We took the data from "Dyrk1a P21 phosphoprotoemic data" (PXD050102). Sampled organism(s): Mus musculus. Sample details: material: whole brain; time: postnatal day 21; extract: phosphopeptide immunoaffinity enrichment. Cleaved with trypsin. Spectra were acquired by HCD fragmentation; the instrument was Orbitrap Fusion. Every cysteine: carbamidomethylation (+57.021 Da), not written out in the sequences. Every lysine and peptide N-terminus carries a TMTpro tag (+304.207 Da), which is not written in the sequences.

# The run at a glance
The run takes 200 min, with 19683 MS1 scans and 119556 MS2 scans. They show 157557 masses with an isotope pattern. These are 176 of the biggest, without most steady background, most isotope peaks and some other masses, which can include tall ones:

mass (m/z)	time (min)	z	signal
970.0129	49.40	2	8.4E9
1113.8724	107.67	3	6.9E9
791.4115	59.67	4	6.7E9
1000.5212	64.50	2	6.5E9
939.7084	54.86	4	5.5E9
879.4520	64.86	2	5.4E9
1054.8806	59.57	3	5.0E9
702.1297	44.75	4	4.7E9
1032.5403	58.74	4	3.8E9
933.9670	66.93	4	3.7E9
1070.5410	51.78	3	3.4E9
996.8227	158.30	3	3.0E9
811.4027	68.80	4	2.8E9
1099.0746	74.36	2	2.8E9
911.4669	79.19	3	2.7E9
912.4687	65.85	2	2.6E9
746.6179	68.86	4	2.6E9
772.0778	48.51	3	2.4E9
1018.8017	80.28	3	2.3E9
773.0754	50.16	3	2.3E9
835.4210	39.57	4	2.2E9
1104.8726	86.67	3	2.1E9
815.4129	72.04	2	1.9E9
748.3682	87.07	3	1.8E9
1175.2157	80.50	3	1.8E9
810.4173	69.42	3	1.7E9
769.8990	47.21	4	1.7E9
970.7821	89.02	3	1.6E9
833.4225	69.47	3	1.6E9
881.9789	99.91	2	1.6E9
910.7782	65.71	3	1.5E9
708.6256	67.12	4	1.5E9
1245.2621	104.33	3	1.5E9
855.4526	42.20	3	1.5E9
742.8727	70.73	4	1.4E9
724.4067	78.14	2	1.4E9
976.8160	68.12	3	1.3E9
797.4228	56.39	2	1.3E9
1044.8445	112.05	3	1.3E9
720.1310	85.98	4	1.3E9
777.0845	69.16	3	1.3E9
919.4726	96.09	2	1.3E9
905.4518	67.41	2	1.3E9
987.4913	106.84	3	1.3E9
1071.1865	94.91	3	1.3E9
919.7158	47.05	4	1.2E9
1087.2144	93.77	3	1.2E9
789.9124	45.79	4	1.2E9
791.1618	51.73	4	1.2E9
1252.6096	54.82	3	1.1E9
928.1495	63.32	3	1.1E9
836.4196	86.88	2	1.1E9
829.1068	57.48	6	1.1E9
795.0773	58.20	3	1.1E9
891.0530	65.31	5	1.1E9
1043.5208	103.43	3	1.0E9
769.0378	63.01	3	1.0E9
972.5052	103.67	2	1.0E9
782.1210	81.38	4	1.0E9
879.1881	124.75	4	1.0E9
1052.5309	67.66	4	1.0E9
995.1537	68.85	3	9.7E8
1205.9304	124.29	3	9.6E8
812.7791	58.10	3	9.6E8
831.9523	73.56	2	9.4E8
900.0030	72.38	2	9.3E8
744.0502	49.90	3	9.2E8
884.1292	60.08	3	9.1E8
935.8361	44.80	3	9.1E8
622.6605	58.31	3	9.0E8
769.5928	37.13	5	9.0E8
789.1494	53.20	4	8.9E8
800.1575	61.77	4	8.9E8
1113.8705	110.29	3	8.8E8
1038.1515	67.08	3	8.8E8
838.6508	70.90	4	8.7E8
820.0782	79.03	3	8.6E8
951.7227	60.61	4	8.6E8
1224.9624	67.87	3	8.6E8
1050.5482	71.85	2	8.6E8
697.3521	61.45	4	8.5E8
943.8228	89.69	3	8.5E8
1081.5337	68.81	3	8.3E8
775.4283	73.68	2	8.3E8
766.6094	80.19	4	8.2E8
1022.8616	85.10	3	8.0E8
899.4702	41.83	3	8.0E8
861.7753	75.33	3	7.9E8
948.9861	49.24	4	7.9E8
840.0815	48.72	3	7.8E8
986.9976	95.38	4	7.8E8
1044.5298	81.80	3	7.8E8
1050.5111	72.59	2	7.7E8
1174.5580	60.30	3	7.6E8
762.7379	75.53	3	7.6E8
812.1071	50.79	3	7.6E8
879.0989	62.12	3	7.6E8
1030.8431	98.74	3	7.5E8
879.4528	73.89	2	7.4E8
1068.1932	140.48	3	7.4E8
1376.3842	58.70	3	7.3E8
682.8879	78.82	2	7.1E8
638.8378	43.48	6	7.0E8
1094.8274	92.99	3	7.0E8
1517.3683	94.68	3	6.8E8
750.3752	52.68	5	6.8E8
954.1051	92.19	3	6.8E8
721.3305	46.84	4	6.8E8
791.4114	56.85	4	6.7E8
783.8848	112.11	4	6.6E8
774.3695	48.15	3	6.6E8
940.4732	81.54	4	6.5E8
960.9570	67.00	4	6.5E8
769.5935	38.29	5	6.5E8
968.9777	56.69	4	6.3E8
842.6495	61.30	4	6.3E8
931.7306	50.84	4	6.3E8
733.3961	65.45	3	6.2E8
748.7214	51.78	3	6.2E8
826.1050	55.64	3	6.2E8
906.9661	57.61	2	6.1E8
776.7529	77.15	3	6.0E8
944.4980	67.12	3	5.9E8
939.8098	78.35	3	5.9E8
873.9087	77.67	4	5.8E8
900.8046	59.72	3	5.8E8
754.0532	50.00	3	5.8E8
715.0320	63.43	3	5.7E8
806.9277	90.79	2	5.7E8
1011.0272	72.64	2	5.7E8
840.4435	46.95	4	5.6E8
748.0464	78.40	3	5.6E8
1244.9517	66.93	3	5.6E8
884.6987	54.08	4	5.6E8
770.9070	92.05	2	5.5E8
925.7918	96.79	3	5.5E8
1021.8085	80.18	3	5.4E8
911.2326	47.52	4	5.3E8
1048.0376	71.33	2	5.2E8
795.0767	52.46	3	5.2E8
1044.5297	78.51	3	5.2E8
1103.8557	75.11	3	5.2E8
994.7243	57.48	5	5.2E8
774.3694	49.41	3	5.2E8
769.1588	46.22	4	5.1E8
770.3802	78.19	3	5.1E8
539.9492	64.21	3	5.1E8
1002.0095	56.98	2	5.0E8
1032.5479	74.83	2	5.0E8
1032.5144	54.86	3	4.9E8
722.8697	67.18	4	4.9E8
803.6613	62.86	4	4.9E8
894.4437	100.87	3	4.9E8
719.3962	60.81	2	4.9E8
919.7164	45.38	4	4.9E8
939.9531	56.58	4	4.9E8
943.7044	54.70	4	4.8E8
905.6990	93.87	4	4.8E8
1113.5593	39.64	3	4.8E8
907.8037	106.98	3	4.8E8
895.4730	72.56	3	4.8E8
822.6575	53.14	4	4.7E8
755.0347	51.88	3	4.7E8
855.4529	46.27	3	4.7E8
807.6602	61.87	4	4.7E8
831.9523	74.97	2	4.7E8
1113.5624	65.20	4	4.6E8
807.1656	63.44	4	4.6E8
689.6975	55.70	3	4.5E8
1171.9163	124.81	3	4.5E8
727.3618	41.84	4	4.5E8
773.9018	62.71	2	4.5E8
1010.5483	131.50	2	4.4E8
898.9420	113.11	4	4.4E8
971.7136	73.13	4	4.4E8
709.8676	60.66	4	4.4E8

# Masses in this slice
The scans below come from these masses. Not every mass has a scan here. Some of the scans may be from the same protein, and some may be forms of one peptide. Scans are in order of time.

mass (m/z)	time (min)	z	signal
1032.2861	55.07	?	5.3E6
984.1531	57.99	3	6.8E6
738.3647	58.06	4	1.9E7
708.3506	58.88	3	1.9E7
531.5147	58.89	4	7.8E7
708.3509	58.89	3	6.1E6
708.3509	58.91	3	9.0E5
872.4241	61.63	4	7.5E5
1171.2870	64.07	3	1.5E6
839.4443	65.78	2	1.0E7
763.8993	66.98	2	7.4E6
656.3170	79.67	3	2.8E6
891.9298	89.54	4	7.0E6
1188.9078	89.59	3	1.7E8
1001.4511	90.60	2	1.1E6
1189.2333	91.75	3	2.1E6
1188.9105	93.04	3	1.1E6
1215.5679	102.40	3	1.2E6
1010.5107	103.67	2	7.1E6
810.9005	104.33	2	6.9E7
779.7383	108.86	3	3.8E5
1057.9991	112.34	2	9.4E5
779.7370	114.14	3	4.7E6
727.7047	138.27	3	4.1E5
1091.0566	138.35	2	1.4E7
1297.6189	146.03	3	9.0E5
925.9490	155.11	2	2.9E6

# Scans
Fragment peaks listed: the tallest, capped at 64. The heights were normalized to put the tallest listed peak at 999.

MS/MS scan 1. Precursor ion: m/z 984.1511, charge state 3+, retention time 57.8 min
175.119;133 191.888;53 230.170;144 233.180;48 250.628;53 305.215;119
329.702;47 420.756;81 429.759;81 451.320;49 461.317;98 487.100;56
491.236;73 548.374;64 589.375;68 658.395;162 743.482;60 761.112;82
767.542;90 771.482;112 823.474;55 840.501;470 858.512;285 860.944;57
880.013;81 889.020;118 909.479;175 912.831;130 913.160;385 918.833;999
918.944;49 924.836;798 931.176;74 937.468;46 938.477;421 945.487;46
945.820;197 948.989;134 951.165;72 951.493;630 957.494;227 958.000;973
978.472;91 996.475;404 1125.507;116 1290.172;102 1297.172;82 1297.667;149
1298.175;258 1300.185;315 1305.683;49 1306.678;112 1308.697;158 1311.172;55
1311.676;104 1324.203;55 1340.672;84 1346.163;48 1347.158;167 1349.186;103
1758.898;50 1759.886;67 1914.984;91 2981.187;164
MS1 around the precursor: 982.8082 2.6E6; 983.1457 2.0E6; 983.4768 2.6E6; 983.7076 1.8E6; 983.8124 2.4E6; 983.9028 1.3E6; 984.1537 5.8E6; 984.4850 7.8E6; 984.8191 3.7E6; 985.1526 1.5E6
Assignment: RQS(+79.97)IS(+79.97)PPYKEPSAYQSSTR - confident, 98%
Source protein: Cyclin-dependent kinase 12 (Cdk12, Q14AX6)
Fragment assignments: y(14)²⁺ at 958.000, prec-H3PO4³⁺ at 951.493, b(5)-H3PO4 at 938.477, y(9) at 996.475, y(13)²⁺ at 909.479, b(3)-H3PO4 at 658.395, y(14)-H2O²⁺ at 948.989, y(1) at 175.119, tag ion at 305.215, y(10) at 1125.507, b(4)-H3PO4 at 771.482, b(1) at 461.317, prec-NH3³⁺ at 978.472, y(14) at 1914.984, b(2) at 589.375, y(12)²⁺ at 860.944, b(3)-H3PO4²⁺ at 329.702

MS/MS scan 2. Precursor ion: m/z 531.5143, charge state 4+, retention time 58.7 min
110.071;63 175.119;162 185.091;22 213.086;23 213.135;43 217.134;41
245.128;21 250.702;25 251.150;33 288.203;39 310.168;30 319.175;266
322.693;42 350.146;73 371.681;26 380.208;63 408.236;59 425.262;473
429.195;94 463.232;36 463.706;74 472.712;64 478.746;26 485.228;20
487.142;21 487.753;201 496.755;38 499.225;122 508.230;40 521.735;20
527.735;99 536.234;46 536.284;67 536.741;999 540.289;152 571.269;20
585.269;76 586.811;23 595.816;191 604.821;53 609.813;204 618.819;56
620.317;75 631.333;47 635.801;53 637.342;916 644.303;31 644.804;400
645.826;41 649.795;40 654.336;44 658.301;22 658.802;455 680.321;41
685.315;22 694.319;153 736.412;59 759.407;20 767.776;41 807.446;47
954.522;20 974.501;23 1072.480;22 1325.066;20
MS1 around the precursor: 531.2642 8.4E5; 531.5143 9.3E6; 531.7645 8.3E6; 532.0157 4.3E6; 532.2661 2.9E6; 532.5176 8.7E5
Assignment: RNS(+79.97)DSAGPFAVPDHLR - confident, 99%
Source protein: E3 ubiquitin-protein ligase TTC3 (Ttc3, O88196)
Fragment assignments: b(7)²⁺ at 536.741, y(5) at 637.342, y(3) at 425.262, b(9)²⁺ at 658.802, y(5)²⁺ at 319.175, b(9)-H3PO4²⁺ at 609.813, b(7)-H3PO4²⁺ at 487.753, y(1) at 175.119, b(10)²⁺ at 694.319, y(4) at 540.289, b(6)-H2O²⁺ at 499.225, b(7)-H2O²⁺ at 527.735, b(4)²⁺ at 429.195, b(8)²⁺ at 585.269, y(5)-NH3 at 620.317, b(5)-H2O²⁺ at 463.706, int. PDH at 350.146, b(8)-H3PO4²⁺ at 536.284, b(5)²⁺ at 472.712, imm H at 110.071, b(4)-H3PO4²⁺ at 380.208, y(6) at 736.412, y(3)-NH3 at 408.236, y(7) at 807.446, y(3)²⁺ at 213.135, b(3)-H3PO4²⁺ at 322.693, int. PF-CO at 217.134, b(6)²⁺ at 508.230, b(9)-H2O²⁺ at 649.795, y(2) at 288.203, int. PDHL at 463.232, int. HL at 251.150, y(5)-H2O²⁺ at 310.168, b(3)²⁺ at 371.681, int. PD at 213.086, b(7)-H3PO4 at 974.501, int. PD-CO at 185.091, b(10)-H2O²⁺ at 685.315, b(7) at 1072.480, int. PF at 245.128, b(4)-H3PO4 at 759.407, y(8) at 954.522

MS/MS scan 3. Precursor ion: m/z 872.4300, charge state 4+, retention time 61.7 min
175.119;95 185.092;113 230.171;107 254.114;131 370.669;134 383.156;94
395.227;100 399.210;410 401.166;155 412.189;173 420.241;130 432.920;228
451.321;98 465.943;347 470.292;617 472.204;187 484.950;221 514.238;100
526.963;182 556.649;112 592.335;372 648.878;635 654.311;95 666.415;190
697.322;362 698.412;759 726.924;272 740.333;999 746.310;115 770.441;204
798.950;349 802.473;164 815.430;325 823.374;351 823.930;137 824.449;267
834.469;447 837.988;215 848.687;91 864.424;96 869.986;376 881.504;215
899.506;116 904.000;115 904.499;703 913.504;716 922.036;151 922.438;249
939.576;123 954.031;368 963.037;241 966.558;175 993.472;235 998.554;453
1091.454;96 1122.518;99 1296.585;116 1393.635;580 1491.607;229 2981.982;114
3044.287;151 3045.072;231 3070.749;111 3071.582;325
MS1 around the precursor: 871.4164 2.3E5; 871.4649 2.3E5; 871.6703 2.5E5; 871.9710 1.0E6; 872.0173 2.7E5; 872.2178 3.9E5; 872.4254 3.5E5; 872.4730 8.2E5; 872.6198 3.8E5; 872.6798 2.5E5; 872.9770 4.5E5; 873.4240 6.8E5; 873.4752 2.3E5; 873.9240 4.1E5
Assignment: DSKPM(+15.99)LVGSGAASVAPSSEAVT(+79.97)PEDHSR - confident, 99%
Source protein: E3 ubiquitin-protein ligase TTC3 (Ttc3, O88196)
Fragment assignments: y(6) at 740.333, b(7)²⁺ at 698.412, b(13)²⁺ at 913.504, b(13)-H2O²⁺ at 904.499, b(6)²⁺ at 648.878, b(3)²⁺ at 470.292, y(13)-H3PO4 at 1393.635, b(15)²⁺ at 998.554, b(11)²⁺ at 834.469, y(3) at 399.210, b(12)²⁺ at 869.986, b(5)²⁺ at 592.335, b(14)-H2O²⁺ at 954.031, y(13)-H3PO4²⁺ at 697.322, y(7)-H3PO4 at 823.374, b(10)²⁺ at 798.950, b(8)²⁺ at 726.924, y(8)-H3PO4 at 922.438, b(14)²⁺ at 963.037, y(9)-H3PO4 at 993.472, y(13) at 1491.607, b(9)²⁺ at 770.441, int. PSSEA at 472.204, y(7)-H3PO4²⁺ at 412.189, int. PSSE at 401.166, y(6)²⁺ at 370.669, b(1) at 420.241, b(3) at 939.576, y(12)-H3PO4 at 1296.585, y(13)²⁺ at 746.310, int. PS at 185.092, y(4) at 514.238, y(10)-H3PO4 at 1122.518, y(9) at 1091.454, y(1) at 175.119

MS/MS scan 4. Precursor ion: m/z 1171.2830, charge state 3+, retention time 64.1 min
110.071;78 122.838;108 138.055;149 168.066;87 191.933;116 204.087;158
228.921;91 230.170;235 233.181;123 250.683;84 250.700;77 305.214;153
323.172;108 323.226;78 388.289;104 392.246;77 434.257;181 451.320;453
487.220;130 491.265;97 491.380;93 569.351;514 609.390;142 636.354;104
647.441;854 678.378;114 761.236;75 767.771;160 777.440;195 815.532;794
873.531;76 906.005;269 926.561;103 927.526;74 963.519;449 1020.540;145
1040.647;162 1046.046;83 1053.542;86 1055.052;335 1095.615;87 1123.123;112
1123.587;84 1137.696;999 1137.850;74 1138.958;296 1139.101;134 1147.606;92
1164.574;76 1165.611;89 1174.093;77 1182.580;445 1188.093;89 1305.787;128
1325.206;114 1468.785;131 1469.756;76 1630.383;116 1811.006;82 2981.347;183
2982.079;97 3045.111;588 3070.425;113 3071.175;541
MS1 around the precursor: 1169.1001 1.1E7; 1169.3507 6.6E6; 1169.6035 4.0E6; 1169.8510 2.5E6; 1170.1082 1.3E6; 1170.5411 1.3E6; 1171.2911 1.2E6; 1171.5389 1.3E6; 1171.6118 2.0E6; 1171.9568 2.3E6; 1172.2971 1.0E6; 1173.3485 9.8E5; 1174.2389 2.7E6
Assignment: ETTSGTTAEPVKN(+0.98)NS(+79.97)PAPPQPAPVK - likely, 80%; else ETTSGTTAEPVKNN(+0.98)S(+79.97)PAPPQPAPVK - unlikely, 10%
Source protein: Cyclin-dependent kinase 12 (Cdk12, Q14AX6)
Fragment assignments for the leading candidate: y(8) at 1137.696, y(3) at 647.441, y(5) at 815.532, y(8)²⁺ at 569.351, y(1) at 451.320, b(13)²⁺ at 963.519, b(9) at 1182.580, b(15)-H3PO4²⁺ at 1055.052, b(12)²⁺ at 906.005, b(1) at 434.257, y(7) at 1040.647, tag ion at 305.214, b(14)²⁺ at 1020.540, b(17)-H3PO4²⁺ at 1139.101, y(10) at 1305.787, int. PPQ at 323.172, b(3) at 636.354, y(6)-NH3 at 926.561, int. PAPPQ at 491.265, prec-NH3³⁺ at 1165.611, b(17)²⁺ at 1188.093, b(8) at 1053.542, b(12) at 1811.006, b(9)-H2O at 1164.574

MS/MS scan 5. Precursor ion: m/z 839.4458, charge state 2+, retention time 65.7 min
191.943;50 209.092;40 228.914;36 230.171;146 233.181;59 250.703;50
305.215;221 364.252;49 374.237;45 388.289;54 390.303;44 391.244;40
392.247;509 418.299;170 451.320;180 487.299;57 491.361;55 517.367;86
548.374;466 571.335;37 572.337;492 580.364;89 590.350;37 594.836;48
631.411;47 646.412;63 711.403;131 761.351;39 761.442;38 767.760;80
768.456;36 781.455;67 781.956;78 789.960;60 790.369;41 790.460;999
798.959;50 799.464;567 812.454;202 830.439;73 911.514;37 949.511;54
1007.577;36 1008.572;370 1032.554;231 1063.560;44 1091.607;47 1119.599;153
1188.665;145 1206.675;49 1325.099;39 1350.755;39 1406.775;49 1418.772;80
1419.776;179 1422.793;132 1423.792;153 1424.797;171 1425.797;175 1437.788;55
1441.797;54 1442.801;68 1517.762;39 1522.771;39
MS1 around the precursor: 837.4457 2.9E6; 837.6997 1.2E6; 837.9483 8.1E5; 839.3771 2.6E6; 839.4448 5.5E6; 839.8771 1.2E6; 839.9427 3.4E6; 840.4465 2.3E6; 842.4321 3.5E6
Assignment: SPT(+79.97)PVTMEK - confident, 99%
Source protein: Transmembrane protein 100 (Tmem100, Q9CQG9)
Fragment assignments: prec-H3PO4²⁺ at 790.460, b(1) at 392.247, b(3)-H3PO4 at 572.337, y(6) at 1008.572, tag ion at 305.215, y(4) at 812.454, y(1) at 451.320, y(8)-H3PO4 at 1188.665, y(3) at 711.403, y(2) at 580.364, prec-H2O²⁺ at 830.439, a(1) at 364.252, y(8)-H3PO4²⁺ at 594.836, y(7)-H3PO4 at 1091.607, y(5) at 911.514, b(5)-H3PO4 at 768.456

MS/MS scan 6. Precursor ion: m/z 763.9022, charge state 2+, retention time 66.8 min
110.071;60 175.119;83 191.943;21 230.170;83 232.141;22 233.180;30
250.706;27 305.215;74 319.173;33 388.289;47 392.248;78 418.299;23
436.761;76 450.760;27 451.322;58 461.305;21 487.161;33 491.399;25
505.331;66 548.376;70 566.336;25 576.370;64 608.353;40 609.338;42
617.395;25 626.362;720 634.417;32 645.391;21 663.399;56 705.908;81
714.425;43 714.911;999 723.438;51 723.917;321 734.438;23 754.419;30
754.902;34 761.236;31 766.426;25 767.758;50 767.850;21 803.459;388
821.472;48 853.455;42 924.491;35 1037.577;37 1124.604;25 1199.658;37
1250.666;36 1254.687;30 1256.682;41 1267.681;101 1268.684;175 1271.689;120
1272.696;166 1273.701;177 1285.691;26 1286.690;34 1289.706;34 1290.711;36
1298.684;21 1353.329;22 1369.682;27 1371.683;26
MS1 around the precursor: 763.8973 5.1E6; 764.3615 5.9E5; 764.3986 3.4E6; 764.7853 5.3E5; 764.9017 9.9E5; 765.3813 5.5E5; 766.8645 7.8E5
Assignment: SLASAS(+79.97)PPLSGR - confident, 99%
Source protein: Liprin-alpha 4 (Ppfia4, B8QI36)
Fragment assignments: prec-H3PO4²⁺ at 714.911, y(6) at 626.362, b(6)-H3PO4 at 803.459, y(1) at 175.119, b(1) at 392.248, tag ion at 305.215, a(3) at 548.376, b(2) at 505.331, b(3) at 576.370, b(4) at 663.399, y(9)-H3PO4 at 853.455, y(6)-NH3 at 609.338, y(6)-H2O at 608.353, y(11)-H3PO4 at 1037.577, y(10)-H3PO4 at 924.491, y(3) at 319.173, y(8)-H3PO4 at 766.426, b(5) at 734.438, y(2) at 232.141, b(4)-H2O at 645.391

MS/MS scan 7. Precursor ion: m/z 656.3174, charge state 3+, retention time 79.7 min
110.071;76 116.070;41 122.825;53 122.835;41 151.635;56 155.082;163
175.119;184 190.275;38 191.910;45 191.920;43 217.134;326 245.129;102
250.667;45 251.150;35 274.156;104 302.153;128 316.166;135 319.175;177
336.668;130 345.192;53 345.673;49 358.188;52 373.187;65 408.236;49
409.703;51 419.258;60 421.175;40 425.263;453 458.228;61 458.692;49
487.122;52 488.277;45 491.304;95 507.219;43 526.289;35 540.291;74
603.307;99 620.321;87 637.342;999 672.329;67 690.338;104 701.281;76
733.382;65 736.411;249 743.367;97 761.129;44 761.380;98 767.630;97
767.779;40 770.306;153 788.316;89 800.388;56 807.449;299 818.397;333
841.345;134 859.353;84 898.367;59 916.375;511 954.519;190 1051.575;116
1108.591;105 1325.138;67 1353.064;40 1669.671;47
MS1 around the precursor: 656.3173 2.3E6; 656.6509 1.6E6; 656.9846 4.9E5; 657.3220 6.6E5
Against scan 2, the neutral mass is about 156.10 Da lighter. The peaks in common include scan 2's y(1), y(3), y(4), y(5), y(5)²⁺, y(6), y(7) and y(8). Moved by the same mass: that scan's b(7) to 916.375 (b(6) here).
Assignment: NS(+79.97)DSAGPFAVPDHLR - confident, 99%
Source protein: E3 ubiquitin-protein ligase TTC3 (Ttc3, O88196)
Fragment assignments: y(5) at 637.342, b(6) at 916.375, y(3) at 425.263, b(6)-H3PO4 at 818.397, int. PF-CO at 217.134, y(7) at 807.449, y(6) at 736.411, y(8) at 954.519, y(1) at 175.119, y(5)²⁺ at 319.175, int. GP at 155.082, b(4)-H2O at 770.306, int. PFA at 316.166, b(5)-H2O at 841.345, int. GPF at 302.153, y(9) at 1051.575, y(10) at 1108.591, b(4)-H3PO4 at 690.338, int. PF at 245.129, b(3)-H3PO4 at 603.307, b(5)-H3PO4 at 761.380, b(4) at 788.316, y(5)-NH3 at 620.321, b(5) at 859.353, imm H at 110.071, b(3) at 701.281, y(4) at 540.291, int. AGPF at 373.187, b(1) at 419.258, b(6)-H2O at 898.367, y(3)-NH3 at 408.236, b(2)-H3PO4 at 488.277, y(9)²⁺ at 526.289, int. HL at 251.150

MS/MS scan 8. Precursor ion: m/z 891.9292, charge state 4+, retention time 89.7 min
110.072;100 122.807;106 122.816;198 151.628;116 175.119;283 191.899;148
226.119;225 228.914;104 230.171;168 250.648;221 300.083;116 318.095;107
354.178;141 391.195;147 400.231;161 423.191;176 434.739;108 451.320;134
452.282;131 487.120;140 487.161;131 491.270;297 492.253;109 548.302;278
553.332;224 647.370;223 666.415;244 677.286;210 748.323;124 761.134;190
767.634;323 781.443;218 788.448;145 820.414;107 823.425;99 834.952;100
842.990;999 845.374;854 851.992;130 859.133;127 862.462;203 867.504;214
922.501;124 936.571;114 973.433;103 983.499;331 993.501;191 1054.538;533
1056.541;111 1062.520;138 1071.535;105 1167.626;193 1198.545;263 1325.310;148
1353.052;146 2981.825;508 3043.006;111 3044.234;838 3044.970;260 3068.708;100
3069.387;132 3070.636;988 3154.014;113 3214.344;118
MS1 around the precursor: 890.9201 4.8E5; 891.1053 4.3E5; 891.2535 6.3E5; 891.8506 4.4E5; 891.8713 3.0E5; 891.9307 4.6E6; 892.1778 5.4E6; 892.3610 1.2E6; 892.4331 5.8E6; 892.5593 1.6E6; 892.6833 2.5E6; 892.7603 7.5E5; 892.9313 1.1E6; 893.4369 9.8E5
Assignment: FTIDSDAISASS(+79.97)PEKEPQQPAGGGDTDR - likely, 80%; else FTIDSDAISAS(+79.97)SPEKEPQQPAGGGDTDR - unlikely, 15%
Source protein: Rho guanine nucleotide exchange factor TIAM1 (Tiam1, Q60610)
Fragment assignments for the leading candidate: y(9) at 845.374, b(7) at 1054.538, b(6) at 983.499, y(1) at 175.119, y(12) at 1198.545, b(3) at 666.415, int. PAG at 226.119, b(2) at 553.332, b(4) at 781.443, y(7) at 677.286, b(8) at 1167.626, y(16)²⁺ at 993.501, y(9)²⁺ at 423.191, y(3) at 391.195, int. PEKE at 788.448, int. PQQ at 354.178, b(1) at 452.282, y(8) at 748.323, int. DSD-H2O at 300.083, int. DSD at 318.095, y(18)-H3PO4²⁺ at 1071.535, y(10) at 973.433

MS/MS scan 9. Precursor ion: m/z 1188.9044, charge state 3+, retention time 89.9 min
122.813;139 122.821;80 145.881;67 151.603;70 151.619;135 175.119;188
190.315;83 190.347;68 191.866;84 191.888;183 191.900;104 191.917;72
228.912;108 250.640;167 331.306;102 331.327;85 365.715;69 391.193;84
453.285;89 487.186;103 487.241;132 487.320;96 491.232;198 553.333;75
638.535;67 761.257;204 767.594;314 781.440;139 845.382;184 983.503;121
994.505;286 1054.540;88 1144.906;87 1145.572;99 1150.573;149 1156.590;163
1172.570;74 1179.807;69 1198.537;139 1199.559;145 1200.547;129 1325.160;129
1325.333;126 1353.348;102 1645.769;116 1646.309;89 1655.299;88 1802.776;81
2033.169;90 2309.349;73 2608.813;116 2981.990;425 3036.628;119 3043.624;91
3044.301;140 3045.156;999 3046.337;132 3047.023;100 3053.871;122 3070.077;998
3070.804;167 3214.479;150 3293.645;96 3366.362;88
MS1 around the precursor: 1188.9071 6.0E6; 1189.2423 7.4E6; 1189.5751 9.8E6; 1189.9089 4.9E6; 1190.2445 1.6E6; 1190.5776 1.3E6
Assignment: FTIDSDAISASS(+79.97)PEKEPQQPAGGGDTDR - possible, 40%; else FTIDSDAIS(+79.97)ASSPEKEPQQPAGGGDTDR - unlikely, 30%; else FTIDSDAISAS(+79.97)SPEKEPQQPAGGGDTDR - unlikely, 15%
Source protein: Rho guanine nucleotide exchange factor TIAM1 (Tiam1, Q60610)
Fragment assignments for the leading candidate: y(1) at 175.119, y(9) at 845.382, y(20)-H3PO4²⁺ at 1150.573, y(20)²⁺ at 1199.559, b(4) at 781.440, y(12) at 1198.537, b(6) at 983.503, b(7) at 1054.540, y(3) at 391.193, b(2) at 553.333

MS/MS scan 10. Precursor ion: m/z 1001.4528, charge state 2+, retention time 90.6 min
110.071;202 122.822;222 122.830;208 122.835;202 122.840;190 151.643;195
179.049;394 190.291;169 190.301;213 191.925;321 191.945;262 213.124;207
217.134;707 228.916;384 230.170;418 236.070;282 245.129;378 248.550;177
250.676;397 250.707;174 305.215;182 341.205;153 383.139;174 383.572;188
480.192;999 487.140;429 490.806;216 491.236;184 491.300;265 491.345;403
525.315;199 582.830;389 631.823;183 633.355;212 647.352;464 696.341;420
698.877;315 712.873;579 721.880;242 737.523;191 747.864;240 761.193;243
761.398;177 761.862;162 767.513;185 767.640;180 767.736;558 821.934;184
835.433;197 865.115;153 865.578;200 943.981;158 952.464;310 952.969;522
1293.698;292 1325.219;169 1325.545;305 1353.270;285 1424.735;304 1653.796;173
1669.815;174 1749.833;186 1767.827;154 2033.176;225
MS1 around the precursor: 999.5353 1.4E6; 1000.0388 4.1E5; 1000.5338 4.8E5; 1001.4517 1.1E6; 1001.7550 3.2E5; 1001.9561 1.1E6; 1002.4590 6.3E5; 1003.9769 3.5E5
Assignment: KQDS(+79.97)DEMPFGC - confident, 99%
Source protein: E3 ubiquitin-protein ligase TTC3 (Ttc3, O88196)
Fragment assignments: y(4) at 480.192, b(7)-H3PO4²⁺ at 712.873, prec-H3PO4²⁺ isotope at 952.969, b(6)-H3PO4²⁺ at 647.352, b(6)²⁺ at 696.341, y(1) at 179.049, b(5)-H3PO4²⁺ at 582.830, prec-H3PO4²⁺ at 952.464, b(7)-H3PO4 at 1424.735, b(6)-H3PO4 at 1293.698, y(2) at 236.070, b(2) at 865.578, b(1) at 737.523, b(5)²⁺ at 631.823, tag ion at 305.215, b(8)-H3PO4²⁺ at 761.398, y(3) at 383.139, b(7)²⁺ at 761.862

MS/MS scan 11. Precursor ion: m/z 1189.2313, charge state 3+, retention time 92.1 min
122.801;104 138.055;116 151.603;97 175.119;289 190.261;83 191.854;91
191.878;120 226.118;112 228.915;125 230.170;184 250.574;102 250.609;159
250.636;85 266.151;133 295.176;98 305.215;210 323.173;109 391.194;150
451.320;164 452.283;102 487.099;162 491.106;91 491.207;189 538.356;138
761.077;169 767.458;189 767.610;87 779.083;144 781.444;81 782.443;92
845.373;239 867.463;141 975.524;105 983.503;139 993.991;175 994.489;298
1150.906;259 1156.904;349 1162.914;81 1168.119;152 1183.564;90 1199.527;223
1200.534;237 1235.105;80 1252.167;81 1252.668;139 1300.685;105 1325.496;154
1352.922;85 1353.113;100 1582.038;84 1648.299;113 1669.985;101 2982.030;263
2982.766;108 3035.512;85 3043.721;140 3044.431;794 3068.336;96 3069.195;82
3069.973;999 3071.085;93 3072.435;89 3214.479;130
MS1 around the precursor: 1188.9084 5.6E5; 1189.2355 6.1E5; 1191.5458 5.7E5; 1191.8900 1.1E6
Assignment: FTIDSDAISAS(+79.97)SPEKEPQQ(+0.98)PAGGGDTDR - possible, 50%; else FTIDSDAISAS(+79.97)SPEKEPQ(+0.98)QPAGGGDTDR - possible, 40%
Source protein: Rho guanine nucleotide exchange factor TIAM1 (Tiam1, Q60610)
Fragment assignments for the leading candidate: y(16)²⁺ isotope at 994.489, y(1) at 175.119, y(9) at 845.373, y(12) isotope at 1200.534, y(12) at 1199.527, tag ion at 305.215, y(16)²⁺ at 993.991, y(3) at 391.194, b(6) at 983.503, b(1) at 452.283, prec-NH3³⁺ at 1183.564, b(4) at 781.444

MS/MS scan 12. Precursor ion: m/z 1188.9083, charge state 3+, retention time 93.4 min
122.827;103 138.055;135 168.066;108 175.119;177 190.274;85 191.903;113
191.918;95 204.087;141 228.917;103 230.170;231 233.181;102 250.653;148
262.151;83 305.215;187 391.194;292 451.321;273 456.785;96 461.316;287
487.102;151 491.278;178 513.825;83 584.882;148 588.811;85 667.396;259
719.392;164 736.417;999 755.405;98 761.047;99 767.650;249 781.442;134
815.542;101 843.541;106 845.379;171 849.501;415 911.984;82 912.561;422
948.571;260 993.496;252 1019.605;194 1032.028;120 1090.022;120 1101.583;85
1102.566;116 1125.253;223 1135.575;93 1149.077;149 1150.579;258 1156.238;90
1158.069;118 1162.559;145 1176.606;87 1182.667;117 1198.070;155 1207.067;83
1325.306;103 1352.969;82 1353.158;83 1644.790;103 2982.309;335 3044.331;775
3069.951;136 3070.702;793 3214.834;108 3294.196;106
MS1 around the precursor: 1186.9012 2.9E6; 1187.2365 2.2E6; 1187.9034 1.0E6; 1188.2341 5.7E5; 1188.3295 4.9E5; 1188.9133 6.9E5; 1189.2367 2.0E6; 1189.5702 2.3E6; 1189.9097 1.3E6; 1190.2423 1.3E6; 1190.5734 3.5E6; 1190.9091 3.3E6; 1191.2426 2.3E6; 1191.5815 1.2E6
Assignment: FTIDS(+79.97)DAISASSPEKEPQQPAGGGDTDR - possible, 55%
Source protein: Rho guanine nucleotide exchange factor TIAM1 (Tiam1, Q60610), if the peptide is right
Fragment assignments: y(3) at 391.194, y(16)²⁺ at 993.496, tag ion at 305.215, y(1) at 175.119, y(9) at 845.379, b(4) at 781.442, prec-H3PO4³⁺ at 1156.238

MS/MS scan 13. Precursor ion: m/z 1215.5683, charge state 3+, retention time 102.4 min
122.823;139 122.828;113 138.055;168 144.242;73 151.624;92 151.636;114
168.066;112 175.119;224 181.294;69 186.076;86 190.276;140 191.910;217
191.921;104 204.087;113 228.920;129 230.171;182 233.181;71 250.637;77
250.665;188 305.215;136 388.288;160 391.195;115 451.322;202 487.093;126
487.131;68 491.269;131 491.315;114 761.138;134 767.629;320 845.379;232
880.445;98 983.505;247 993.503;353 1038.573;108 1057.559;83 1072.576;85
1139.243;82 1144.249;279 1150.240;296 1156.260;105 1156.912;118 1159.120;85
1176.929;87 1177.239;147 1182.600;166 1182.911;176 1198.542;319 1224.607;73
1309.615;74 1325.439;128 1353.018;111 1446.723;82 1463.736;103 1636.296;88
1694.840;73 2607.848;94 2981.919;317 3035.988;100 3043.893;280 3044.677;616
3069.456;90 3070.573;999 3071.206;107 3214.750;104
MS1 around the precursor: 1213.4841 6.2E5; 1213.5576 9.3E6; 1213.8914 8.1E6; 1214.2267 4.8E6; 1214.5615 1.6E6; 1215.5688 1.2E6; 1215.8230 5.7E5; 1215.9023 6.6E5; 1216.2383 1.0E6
Assignment: FTIDSDAIS(+79.97)ASS(+79.97)PEKEPQQPAGGGDTDR - possible, 55%; else FTIDSDAISAS(+79.97)S(+79.97)PEKEPQQPAGGGDTDR - unlikely, 20%; else FTIDSDAIS(+79.97)AS(+79.97)SPEKEPQQPAGGGDTDR - unlikely, 5%; else FTIDS(+79.97)DAISASS(+79.97)PEKEPQQPAGGGDTDR - unlikely, 5%
Source protein: Rho guanine nucleotide exchange factor TIAM1 (Tiam1, Q60610)
Fragment assignments for the leading candidate: y(16)²⁺ at 993.503, y(12) at 1198.542, b(6) at 983.505, y(9) at 845.379, y(1) at 175.119, prec-H3PO4³⁺ at 1182.911, tag ion at 305.215, y(3) at 391.195, y(14)²⁺ at 880.445

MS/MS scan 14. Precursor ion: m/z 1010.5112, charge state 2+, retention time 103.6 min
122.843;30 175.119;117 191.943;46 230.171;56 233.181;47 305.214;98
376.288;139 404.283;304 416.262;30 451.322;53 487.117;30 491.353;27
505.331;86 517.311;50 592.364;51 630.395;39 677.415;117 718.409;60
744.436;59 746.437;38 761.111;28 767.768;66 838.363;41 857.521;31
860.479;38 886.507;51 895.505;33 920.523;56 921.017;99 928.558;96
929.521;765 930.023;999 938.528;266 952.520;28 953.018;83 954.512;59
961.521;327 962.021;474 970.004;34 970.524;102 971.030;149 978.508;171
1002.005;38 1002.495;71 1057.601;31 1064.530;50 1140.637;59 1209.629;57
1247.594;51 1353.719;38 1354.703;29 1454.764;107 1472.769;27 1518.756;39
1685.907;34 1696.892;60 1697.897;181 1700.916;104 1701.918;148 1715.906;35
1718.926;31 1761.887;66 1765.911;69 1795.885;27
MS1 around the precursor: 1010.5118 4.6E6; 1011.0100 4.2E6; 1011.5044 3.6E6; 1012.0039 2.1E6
Assignment: VTSGS(+79.97)M(+15.99)EALNLTQLR - probable, 95%
Source protein: Liprin-alpha 4 (Ppfia4, B8QI36)
Fragment assignments: prec-H3PO4²⁺ isotope at 962.021, prec-H3PO4²⁺ at 961.521, b(1) at 404.283, prec-CH4SO²⁺ at 978.508, a(1) at 376.288, y(1) at 175.119, tag ion at 305.214, y(8) at 928.558, b(2) at 505.331, b(5)-H3PO4 at 718.409, y(6) at 744.436, y(10)-CH4SO at 1140.637, b(3) at 592.364, y(4) at 517.311, y(5) at 630.395, y(14)-H3PO4 at 1518.756, prec-NH3²⁺ at 1002.005, y(7) at 857.521, y(9) at 1057.601, y(3) at 416.262

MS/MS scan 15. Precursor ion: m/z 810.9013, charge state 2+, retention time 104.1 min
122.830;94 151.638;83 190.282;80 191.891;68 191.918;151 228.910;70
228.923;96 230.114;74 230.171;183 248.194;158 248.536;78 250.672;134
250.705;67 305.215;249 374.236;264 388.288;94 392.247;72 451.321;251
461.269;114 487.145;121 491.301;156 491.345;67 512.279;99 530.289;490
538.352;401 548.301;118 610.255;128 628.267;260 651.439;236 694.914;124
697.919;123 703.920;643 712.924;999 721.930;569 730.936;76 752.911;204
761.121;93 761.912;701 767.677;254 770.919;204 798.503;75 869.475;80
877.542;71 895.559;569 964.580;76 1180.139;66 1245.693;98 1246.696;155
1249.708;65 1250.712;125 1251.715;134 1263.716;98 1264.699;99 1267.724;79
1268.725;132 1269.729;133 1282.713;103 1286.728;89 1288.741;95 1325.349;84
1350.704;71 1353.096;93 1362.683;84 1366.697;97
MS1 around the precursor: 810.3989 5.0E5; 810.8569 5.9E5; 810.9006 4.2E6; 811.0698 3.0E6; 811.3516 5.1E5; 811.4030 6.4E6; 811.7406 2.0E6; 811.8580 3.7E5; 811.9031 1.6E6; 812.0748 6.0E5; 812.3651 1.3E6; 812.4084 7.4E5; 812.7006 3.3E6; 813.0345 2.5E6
Assignment: SS(+79.97)S(+79.97)PFLSK - probable, 85%; else S(+79.97)SS(+79.97)PFLSK - unlikely, 15%
Source protein: Cyclin-dependent kinase 12 (Cdk12, Q14AX6)
Fragment assignments for the leading candidate: prec-H3PO4²⁺ at 761.912, y(5) at 895.559, y(2) at 538.352, b(3)-H3PO4 at 628.267, y(1) at 451.321, tag ion at 305.215, y(3) at 651.439, b(2)-H3PO4 at 461.269, y(6)-H3PO4 at 964.580, y(4) at 798.503, b(1) at 392.247, y(5)-H2O at 877.542

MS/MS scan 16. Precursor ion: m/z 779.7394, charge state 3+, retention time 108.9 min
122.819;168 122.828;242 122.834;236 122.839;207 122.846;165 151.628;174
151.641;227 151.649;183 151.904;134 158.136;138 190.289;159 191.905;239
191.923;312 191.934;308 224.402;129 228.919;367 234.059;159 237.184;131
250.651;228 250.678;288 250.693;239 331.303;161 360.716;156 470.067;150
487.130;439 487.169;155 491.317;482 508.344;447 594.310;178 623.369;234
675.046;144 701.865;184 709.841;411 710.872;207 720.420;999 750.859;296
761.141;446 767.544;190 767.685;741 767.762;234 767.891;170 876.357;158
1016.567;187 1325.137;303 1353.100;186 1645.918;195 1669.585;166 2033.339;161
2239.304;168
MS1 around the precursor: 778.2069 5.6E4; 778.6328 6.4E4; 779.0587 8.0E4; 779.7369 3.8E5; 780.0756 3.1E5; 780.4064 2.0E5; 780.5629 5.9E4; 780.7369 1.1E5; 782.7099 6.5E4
Assignment: RSLEGIFDDT(+79.97)VPDGK - possible, 50%; else RS(+79.97)LEGIFDDTVPDGK - unlikely, 25%
Source protein: Rho guanine nucleotide exchange factor TIAM1 (Tiam1, Q60610), if the peptide is right
Fragment assignments for the leading candidate: y(4) at 720.420, y(2)-NH3 at 491.317, y(2) at 508.344, b(10)-H2O²⁺ at 750.859, y(3) at 623.369, b(10)-H3PO4²⁺ at 710.872, y(4)²⁺ at 360.716

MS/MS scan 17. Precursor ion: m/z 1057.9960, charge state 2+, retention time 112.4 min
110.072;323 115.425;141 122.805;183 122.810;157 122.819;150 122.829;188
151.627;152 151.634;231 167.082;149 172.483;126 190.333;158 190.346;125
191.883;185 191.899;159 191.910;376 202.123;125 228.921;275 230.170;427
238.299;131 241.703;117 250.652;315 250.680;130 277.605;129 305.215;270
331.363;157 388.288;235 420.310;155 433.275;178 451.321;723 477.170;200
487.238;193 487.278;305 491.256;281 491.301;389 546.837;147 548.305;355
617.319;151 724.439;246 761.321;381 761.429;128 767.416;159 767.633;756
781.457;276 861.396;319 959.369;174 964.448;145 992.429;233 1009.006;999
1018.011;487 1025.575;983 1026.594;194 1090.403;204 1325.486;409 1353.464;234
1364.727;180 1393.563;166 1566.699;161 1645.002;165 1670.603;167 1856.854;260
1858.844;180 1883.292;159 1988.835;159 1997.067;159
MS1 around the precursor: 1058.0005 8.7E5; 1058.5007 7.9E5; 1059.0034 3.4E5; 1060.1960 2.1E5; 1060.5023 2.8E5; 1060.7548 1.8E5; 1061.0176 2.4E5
Assignment: QDS(+79.97)DEMPFGCIK - confident, 99%
Source protein: E3 ubiquitin-protein ligase TTC3 (Ttc3, O88196)
Fragment assignments: prec-H3PO4²⁺ at 1009.006, y(6) at 1025.575, y(1) at 451.321, b(2) at 548.305, b(5)-H3PO4 at 861.396, y(4) at 781.457, tag ion at 305.215, y(3) at 724.439, b(6)-H3PO4 at 992.429, b(6) at 1090.403, b(1) at 433.275, b(5) at 959.369, b(11)-H3PO4 at 1566.699, b(3)-H3PO4 at 617.319

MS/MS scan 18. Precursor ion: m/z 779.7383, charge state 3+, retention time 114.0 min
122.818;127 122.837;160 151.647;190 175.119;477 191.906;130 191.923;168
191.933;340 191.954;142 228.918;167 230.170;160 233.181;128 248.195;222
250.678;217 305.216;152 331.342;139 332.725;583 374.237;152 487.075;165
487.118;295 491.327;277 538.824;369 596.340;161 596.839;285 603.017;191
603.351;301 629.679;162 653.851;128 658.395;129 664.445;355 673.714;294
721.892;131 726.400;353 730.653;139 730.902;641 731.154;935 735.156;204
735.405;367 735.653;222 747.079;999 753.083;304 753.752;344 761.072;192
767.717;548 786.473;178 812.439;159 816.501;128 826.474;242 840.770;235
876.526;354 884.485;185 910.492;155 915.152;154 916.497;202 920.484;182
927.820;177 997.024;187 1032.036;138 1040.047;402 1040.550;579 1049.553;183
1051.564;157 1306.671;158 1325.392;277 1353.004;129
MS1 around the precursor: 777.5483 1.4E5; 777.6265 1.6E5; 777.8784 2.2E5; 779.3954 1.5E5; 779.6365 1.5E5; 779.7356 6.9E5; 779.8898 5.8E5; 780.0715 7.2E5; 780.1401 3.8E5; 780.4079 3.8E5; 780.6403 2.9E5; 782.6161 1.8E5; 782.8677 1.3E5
Assignment: S(+79.97)LEGIFDDTVPDGKR - confident, 99%
Source protein: Rho guanine nucleotide exchange factor TIAM1 (Tiam1, Q60610)
Fragment assignments: prec-H3PO4³⁺ at 747.079, y(3)²⁺ at 332.725, y(1) at 175.119, y(7)²⁺ at 538.824, y(3) at 664.445, y(5) at 876.526, b(5)-H3PO4 at 786.473, y(8)²⁺ at 596.340, y(12)²⁺ at 812.439, tag ion at 305.216, y(9)²⁺ at 653.851

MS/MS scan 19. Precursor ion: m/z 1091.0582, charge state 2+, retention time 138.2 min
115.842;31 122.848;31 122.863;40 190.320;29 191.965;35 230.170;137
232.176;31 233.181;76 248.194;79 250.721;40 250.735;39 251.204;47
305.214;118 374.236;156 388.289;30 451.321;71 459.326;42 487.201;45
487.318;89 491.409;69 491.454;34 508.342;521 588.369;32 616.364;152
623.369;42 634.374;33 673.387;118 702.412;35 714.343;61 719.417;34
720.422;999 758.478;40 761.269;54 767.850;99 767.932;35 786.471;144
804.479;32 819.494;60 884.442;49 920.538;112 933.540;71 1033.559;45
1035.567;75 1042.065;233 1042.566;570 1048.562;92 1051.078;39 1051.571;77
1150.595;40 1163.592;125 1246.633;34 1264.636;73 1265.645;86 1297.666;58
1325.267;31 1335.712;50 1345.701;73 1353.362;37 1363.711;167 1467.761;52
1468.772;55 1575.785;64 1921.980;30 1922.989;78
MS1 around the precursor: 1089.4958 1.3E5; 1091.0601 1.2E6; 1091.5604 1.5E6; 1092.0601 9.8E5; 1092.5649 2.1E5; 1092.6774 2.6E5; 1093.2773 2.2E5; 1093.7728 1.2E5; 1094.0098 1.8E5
Assignment: S(+79.97)LEGIFDDTVPDGK - confident, 99%
Source protein: Rho guanine nucleotide exchange factor TIAM1 (Tiam1, Q60610)
Fragment assignments: y(4) at 720.422, prec-H3PO4²⁺ isotope at 1042.566, y(2) at 508.342, prec-H3PO4²⁺ at 1042.065, b(10)-H3PO4 at 1363.711, b(3)-H3PO4 at 616.364, b(5)-H3PO4 at 786.471, b(8)-H3PO4 at 1163.592, tag ion at 305.214, b(4)-H3PO4 at 673.387, y(6) at 920.538, b(7)-H3PO4 at 1048.562, b(2)-H3PO4 at 487.318, b(9)-H3PO4 isotope at 1265.645, y(7) at 1035.567, b(9)-H3PO4 at 1264.636, y(1) at 451.321, b(6)-H3PO4 at 933.540, b(12)-H3PO4 at 1575.785, b(3) at 714.343, y(5) at 819.494, y(9) at 1297.666, y(11) isotope at 1468.772, y(11) at 1467.761, b(5) at 884.442, y(3) at 623.369, y(8) at 1150.595, y(4)-H2O at 702.412

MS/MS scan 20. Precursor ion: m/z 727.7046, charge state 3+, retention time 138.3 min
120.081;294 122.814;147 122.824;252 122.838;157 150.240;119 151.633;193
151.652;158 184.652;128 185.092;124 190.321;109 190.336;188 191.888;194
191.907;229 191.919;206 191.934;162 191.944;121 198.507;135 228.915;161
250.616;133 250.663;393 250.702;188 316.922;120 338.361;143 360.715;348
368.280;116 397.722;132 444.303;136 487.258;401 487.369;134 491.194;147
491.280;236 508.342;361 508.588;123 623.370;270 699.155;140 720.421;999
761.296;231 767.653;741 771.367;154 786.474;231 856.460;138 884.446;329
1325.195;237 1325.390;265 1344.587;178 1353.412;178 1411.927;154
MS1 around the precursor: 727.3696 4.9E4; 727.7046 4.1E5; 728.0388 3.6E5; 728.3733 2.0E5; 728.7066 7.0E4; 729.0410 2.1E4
Same neutral mass as scan 19, in a different charge state and at about the same time. Shared peaks include that scan's b(5), y(2), y(3) and y(4).
Assignment: S(+79.97)LEGIFDDTVPDGK - probable, 90%
Source protein: Rho guanine nucleotide exchange factor TIAM1 (Tiam1, Q60610)
Fragment assignments: y(4) at 720.421, y(2) at 508.342, y(4)²⁺ at 360.715, b(5) at 884.446, imm F at 120.081, y(3) at 623.370, b(5)-H3PO4 at 786.474, b(4) at 771.367

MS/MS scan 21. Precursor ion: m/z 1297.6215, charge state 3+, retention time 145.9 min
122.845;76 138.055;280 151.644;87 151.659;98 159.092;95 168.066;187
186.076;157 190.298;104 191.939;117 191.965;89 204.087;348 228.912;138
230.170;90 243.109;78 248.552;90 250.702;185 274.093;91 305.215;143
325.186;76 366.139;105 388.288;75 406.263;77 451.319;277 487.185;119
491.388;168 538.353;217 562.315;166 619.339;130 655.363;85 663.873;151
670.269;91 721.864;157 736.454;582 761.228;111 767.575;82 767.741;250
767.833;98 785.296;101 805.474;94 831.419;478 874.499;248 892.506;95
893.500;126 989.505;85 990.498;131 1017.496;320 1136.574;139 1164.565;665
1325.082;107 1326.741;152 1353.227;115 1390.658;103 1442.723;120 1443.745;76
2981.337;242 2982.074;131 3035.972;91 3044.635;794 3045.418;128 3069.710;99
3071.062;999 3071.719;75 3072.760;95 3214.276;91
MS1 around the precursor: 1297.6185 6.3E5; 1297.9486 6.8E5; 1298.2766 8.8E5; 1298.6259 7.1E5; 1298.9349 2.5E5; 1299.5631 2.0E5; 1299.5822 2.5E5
Assignment: GEAGPDWFPEGQEEDGGLCLPLNQSS(+79.97)PTSK - probable, 85%
Source protein: Zinc finger homeobox protein 2 (Zfhx2, Q2MHN3)
Fragment assignments: b(8) at 1164.565, y(4) at 736.454, b(6) at 831.419, b(7) at 1017.496, y(1) at 451.319, y(2) at 538.353, b(3) at 562.315, y(10)²⁺ at 721.864, tag ion at 305.215, a(8) at 1136.574, b(4) at 619.339, y(10) at 1442.723, b(10) at 1390.658, imm W at 159.092, y(6)-H3PO4 at 892.506, y(5)-H3PO4 at 805.474, int. PEGQEE at 670.269, a(7) at 989.505, int. PLN at 325.186

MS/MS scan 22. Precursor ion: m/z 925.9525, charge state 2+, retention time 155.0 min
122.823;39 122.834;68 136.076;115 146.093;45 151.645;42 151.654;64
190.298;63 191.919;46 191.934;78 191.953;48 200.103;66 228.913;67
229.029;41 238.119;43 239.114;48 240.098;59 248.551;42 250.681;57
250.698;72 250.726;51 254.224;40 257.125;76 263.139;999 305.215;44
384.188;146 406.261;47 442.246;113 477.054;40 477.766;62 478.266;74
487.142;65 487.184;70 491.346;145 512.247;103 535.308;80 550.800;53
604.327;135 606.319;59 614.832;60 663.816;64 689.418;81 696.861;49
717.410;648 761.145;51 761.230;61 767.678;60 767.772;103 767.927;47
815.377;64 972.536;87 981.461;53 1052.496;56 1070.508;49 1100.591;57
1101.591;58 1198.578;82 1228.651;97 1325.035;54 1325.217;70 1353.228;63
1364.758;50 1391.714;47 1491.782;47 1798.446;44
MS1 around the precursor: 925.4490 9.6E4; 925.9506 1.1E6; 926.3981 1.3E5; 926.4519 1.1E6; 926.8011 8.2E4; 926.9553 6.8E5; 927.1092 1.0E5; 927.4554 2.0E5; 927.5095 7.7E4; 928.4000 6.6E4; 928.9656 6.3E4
Assignment: TES(+79.97)LPSAQQYVPF - confident, 99%
Source protein: Rho guanine nucleotide exchange factor TIAM1 (Tiam1, Q60610)
Fragment assignments: y(2) at 263.139, b(4)-H3PO4 at 717.410, int. PSAQ at 384.188, b(3)-H3PO4 at 604.327, imm Y at 136.076, int. PSAQQ at 512.247, b(9)-H3PO4 at 1228.651, b(7)-H3PO4 at 972.536, b(8) at 1198.578, b(2) at 535.308, int. QQ at 257.125, int. AQ at 200.103, b(4) at 815.377, b(8)-H3PO4 isotope at 1101.591, b(8)-H3PO4 at 1100.591, b(7)-H2O at 1052.496, b(6)-H2O at 981.461, b(7) at 1070.508, b(10)-H3PO4 at 1391.714, b(1) at 406.261, tag ion at 305.215

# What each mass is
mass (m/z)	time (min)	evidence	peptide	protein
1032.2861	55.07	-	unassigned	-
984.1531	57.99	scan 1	RQS(+79.97)IS(+79.97)PPYKEPSAYQSSTR	Cdk12
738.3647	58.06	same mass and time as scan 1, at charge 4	RQS(+79.97)IS(+79.97)PPYKEPSAYQSSTR	Cdk12
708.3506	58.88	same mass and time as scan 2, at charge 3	RNS(+79.97)DSAGPFAVPDHLR	Ttc3
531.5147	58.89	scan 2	RNS(+79.97)DSAGPFAVPDHLR	Ttc3
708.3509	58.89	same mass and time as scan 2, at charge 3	RNS(+79.97)DSAGPFAVPDHLR	Ttc3
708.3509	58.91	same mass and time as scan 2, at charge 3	RNS(+79.97)DSAGPFAVPDHLR	Ttc3
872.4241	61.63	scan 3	DSKPM(+15.99)LVGSGAASVAPSSEAVT(+79.97)PEDHSR	Ttc3
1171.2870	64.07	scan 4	ETTSGTTAEPVKN(+0.98)NS(+79.97)PAPPQPAPVK (uncertain)	Cdk12
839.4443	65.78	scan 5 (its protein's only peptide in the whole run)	SPT(+79.97)PVTMEK	Tmem100 (rests on one peptide)
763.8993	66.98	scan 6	SLASAS(+79.97)PPLSGR	Ppfia4
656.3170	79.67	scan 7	NS(+79.97)DSAGPFAVPDHLR	Ttc3
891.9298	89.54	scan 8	FTIDSDAISASS(+79.97)PEKEPQQPAGGGDTDR (site uncertain)	Tiam1
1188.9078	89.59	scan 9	FTIDSDAISASS(+79.97)PEKEPQQPAGGGDTDR (site uncertain)	Tiam1
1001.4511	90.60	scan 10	KQDS(+79.97)DEMPFGC	Ttc3
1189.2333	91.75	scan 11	FTIDSDAISAS(+79.97)SPEKEPQQ(+0.98)PAGGGDTDR (uncertain)	Tiam1
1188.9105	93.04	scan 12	FTIDS(+79.97)DAISASSPEKEPQQPAGGGDTDR (uncertain)	Tiam1, if the peptide is right
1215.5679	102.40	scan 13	FTIDSDAIS(+79.97)ASS(+79.97)PEKEPQQPAGGGDTDR (site uncertain)	Tiam1
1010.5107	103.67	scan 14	VTSGS(+79.97)M(+15.99)EALNLTQLR	Ppfia4
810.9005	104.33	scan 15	SS(+79.97)S(+79.97)PFLSK (site uncertain)	Cdk12
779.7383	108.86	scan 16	RSLEGIFDDT(+79.97)VPDGK (uncertain)	Tiam1, if the peptide is right
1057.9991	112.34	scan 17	QDS(+79.97)DEMPFGCIK	Ttc3
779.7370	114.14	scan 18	S(+79.97)LEGIFDDTVPDGKR	Tiam1
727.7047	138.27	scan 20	S(+79.97)LEGIFDDTVPDGK	Tiam1
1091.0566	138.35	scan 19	S(+79.97)LEGIFDDTVPDGK	Tiam1
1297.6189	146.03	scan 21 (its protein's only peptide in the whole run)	GEAGPDWFPEGQEEDGGLCLPLNQSS(+79.97)PTSK	Zfhx2 (rests on one peptide)
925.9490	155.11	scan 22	TES(+79.97)LPSAQQYVPF	Tiam1

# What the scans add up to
- Scans 1, 4 and 15: 3 peptides of Cyclin-dependent kinase 12 (Cdk12, Q14AX6). These scans cover residues 271-289, 331-338 and 1065-1089 of its 1484 residues.
- Scans 2, 3, 7, 10 and 17: 5 peptides of E3 ubiquitin-protein ligase TTC3 (Ttc3, O88196). These scans cover residues 1006-1018 and 1030-1073 of its 1979 residues.
- Scans 6 and 14: 2 peptides of Liprin-alpha 4 (Ppfia4, B8QI36). These scans cover residues 609-623 and 636-647 of its 1187 residues.
- Scans 8, 9, 11, 13, 18, 19, 20 and 22: 4 peptides of Rho guanine nucleotide exchange factor TIAM1 (Tiam1, Q60610). These scans cover residues 726-740, 1405-1417 and 1455-1482 of its 1591 residues. Scans 12 and 16 may belong here too.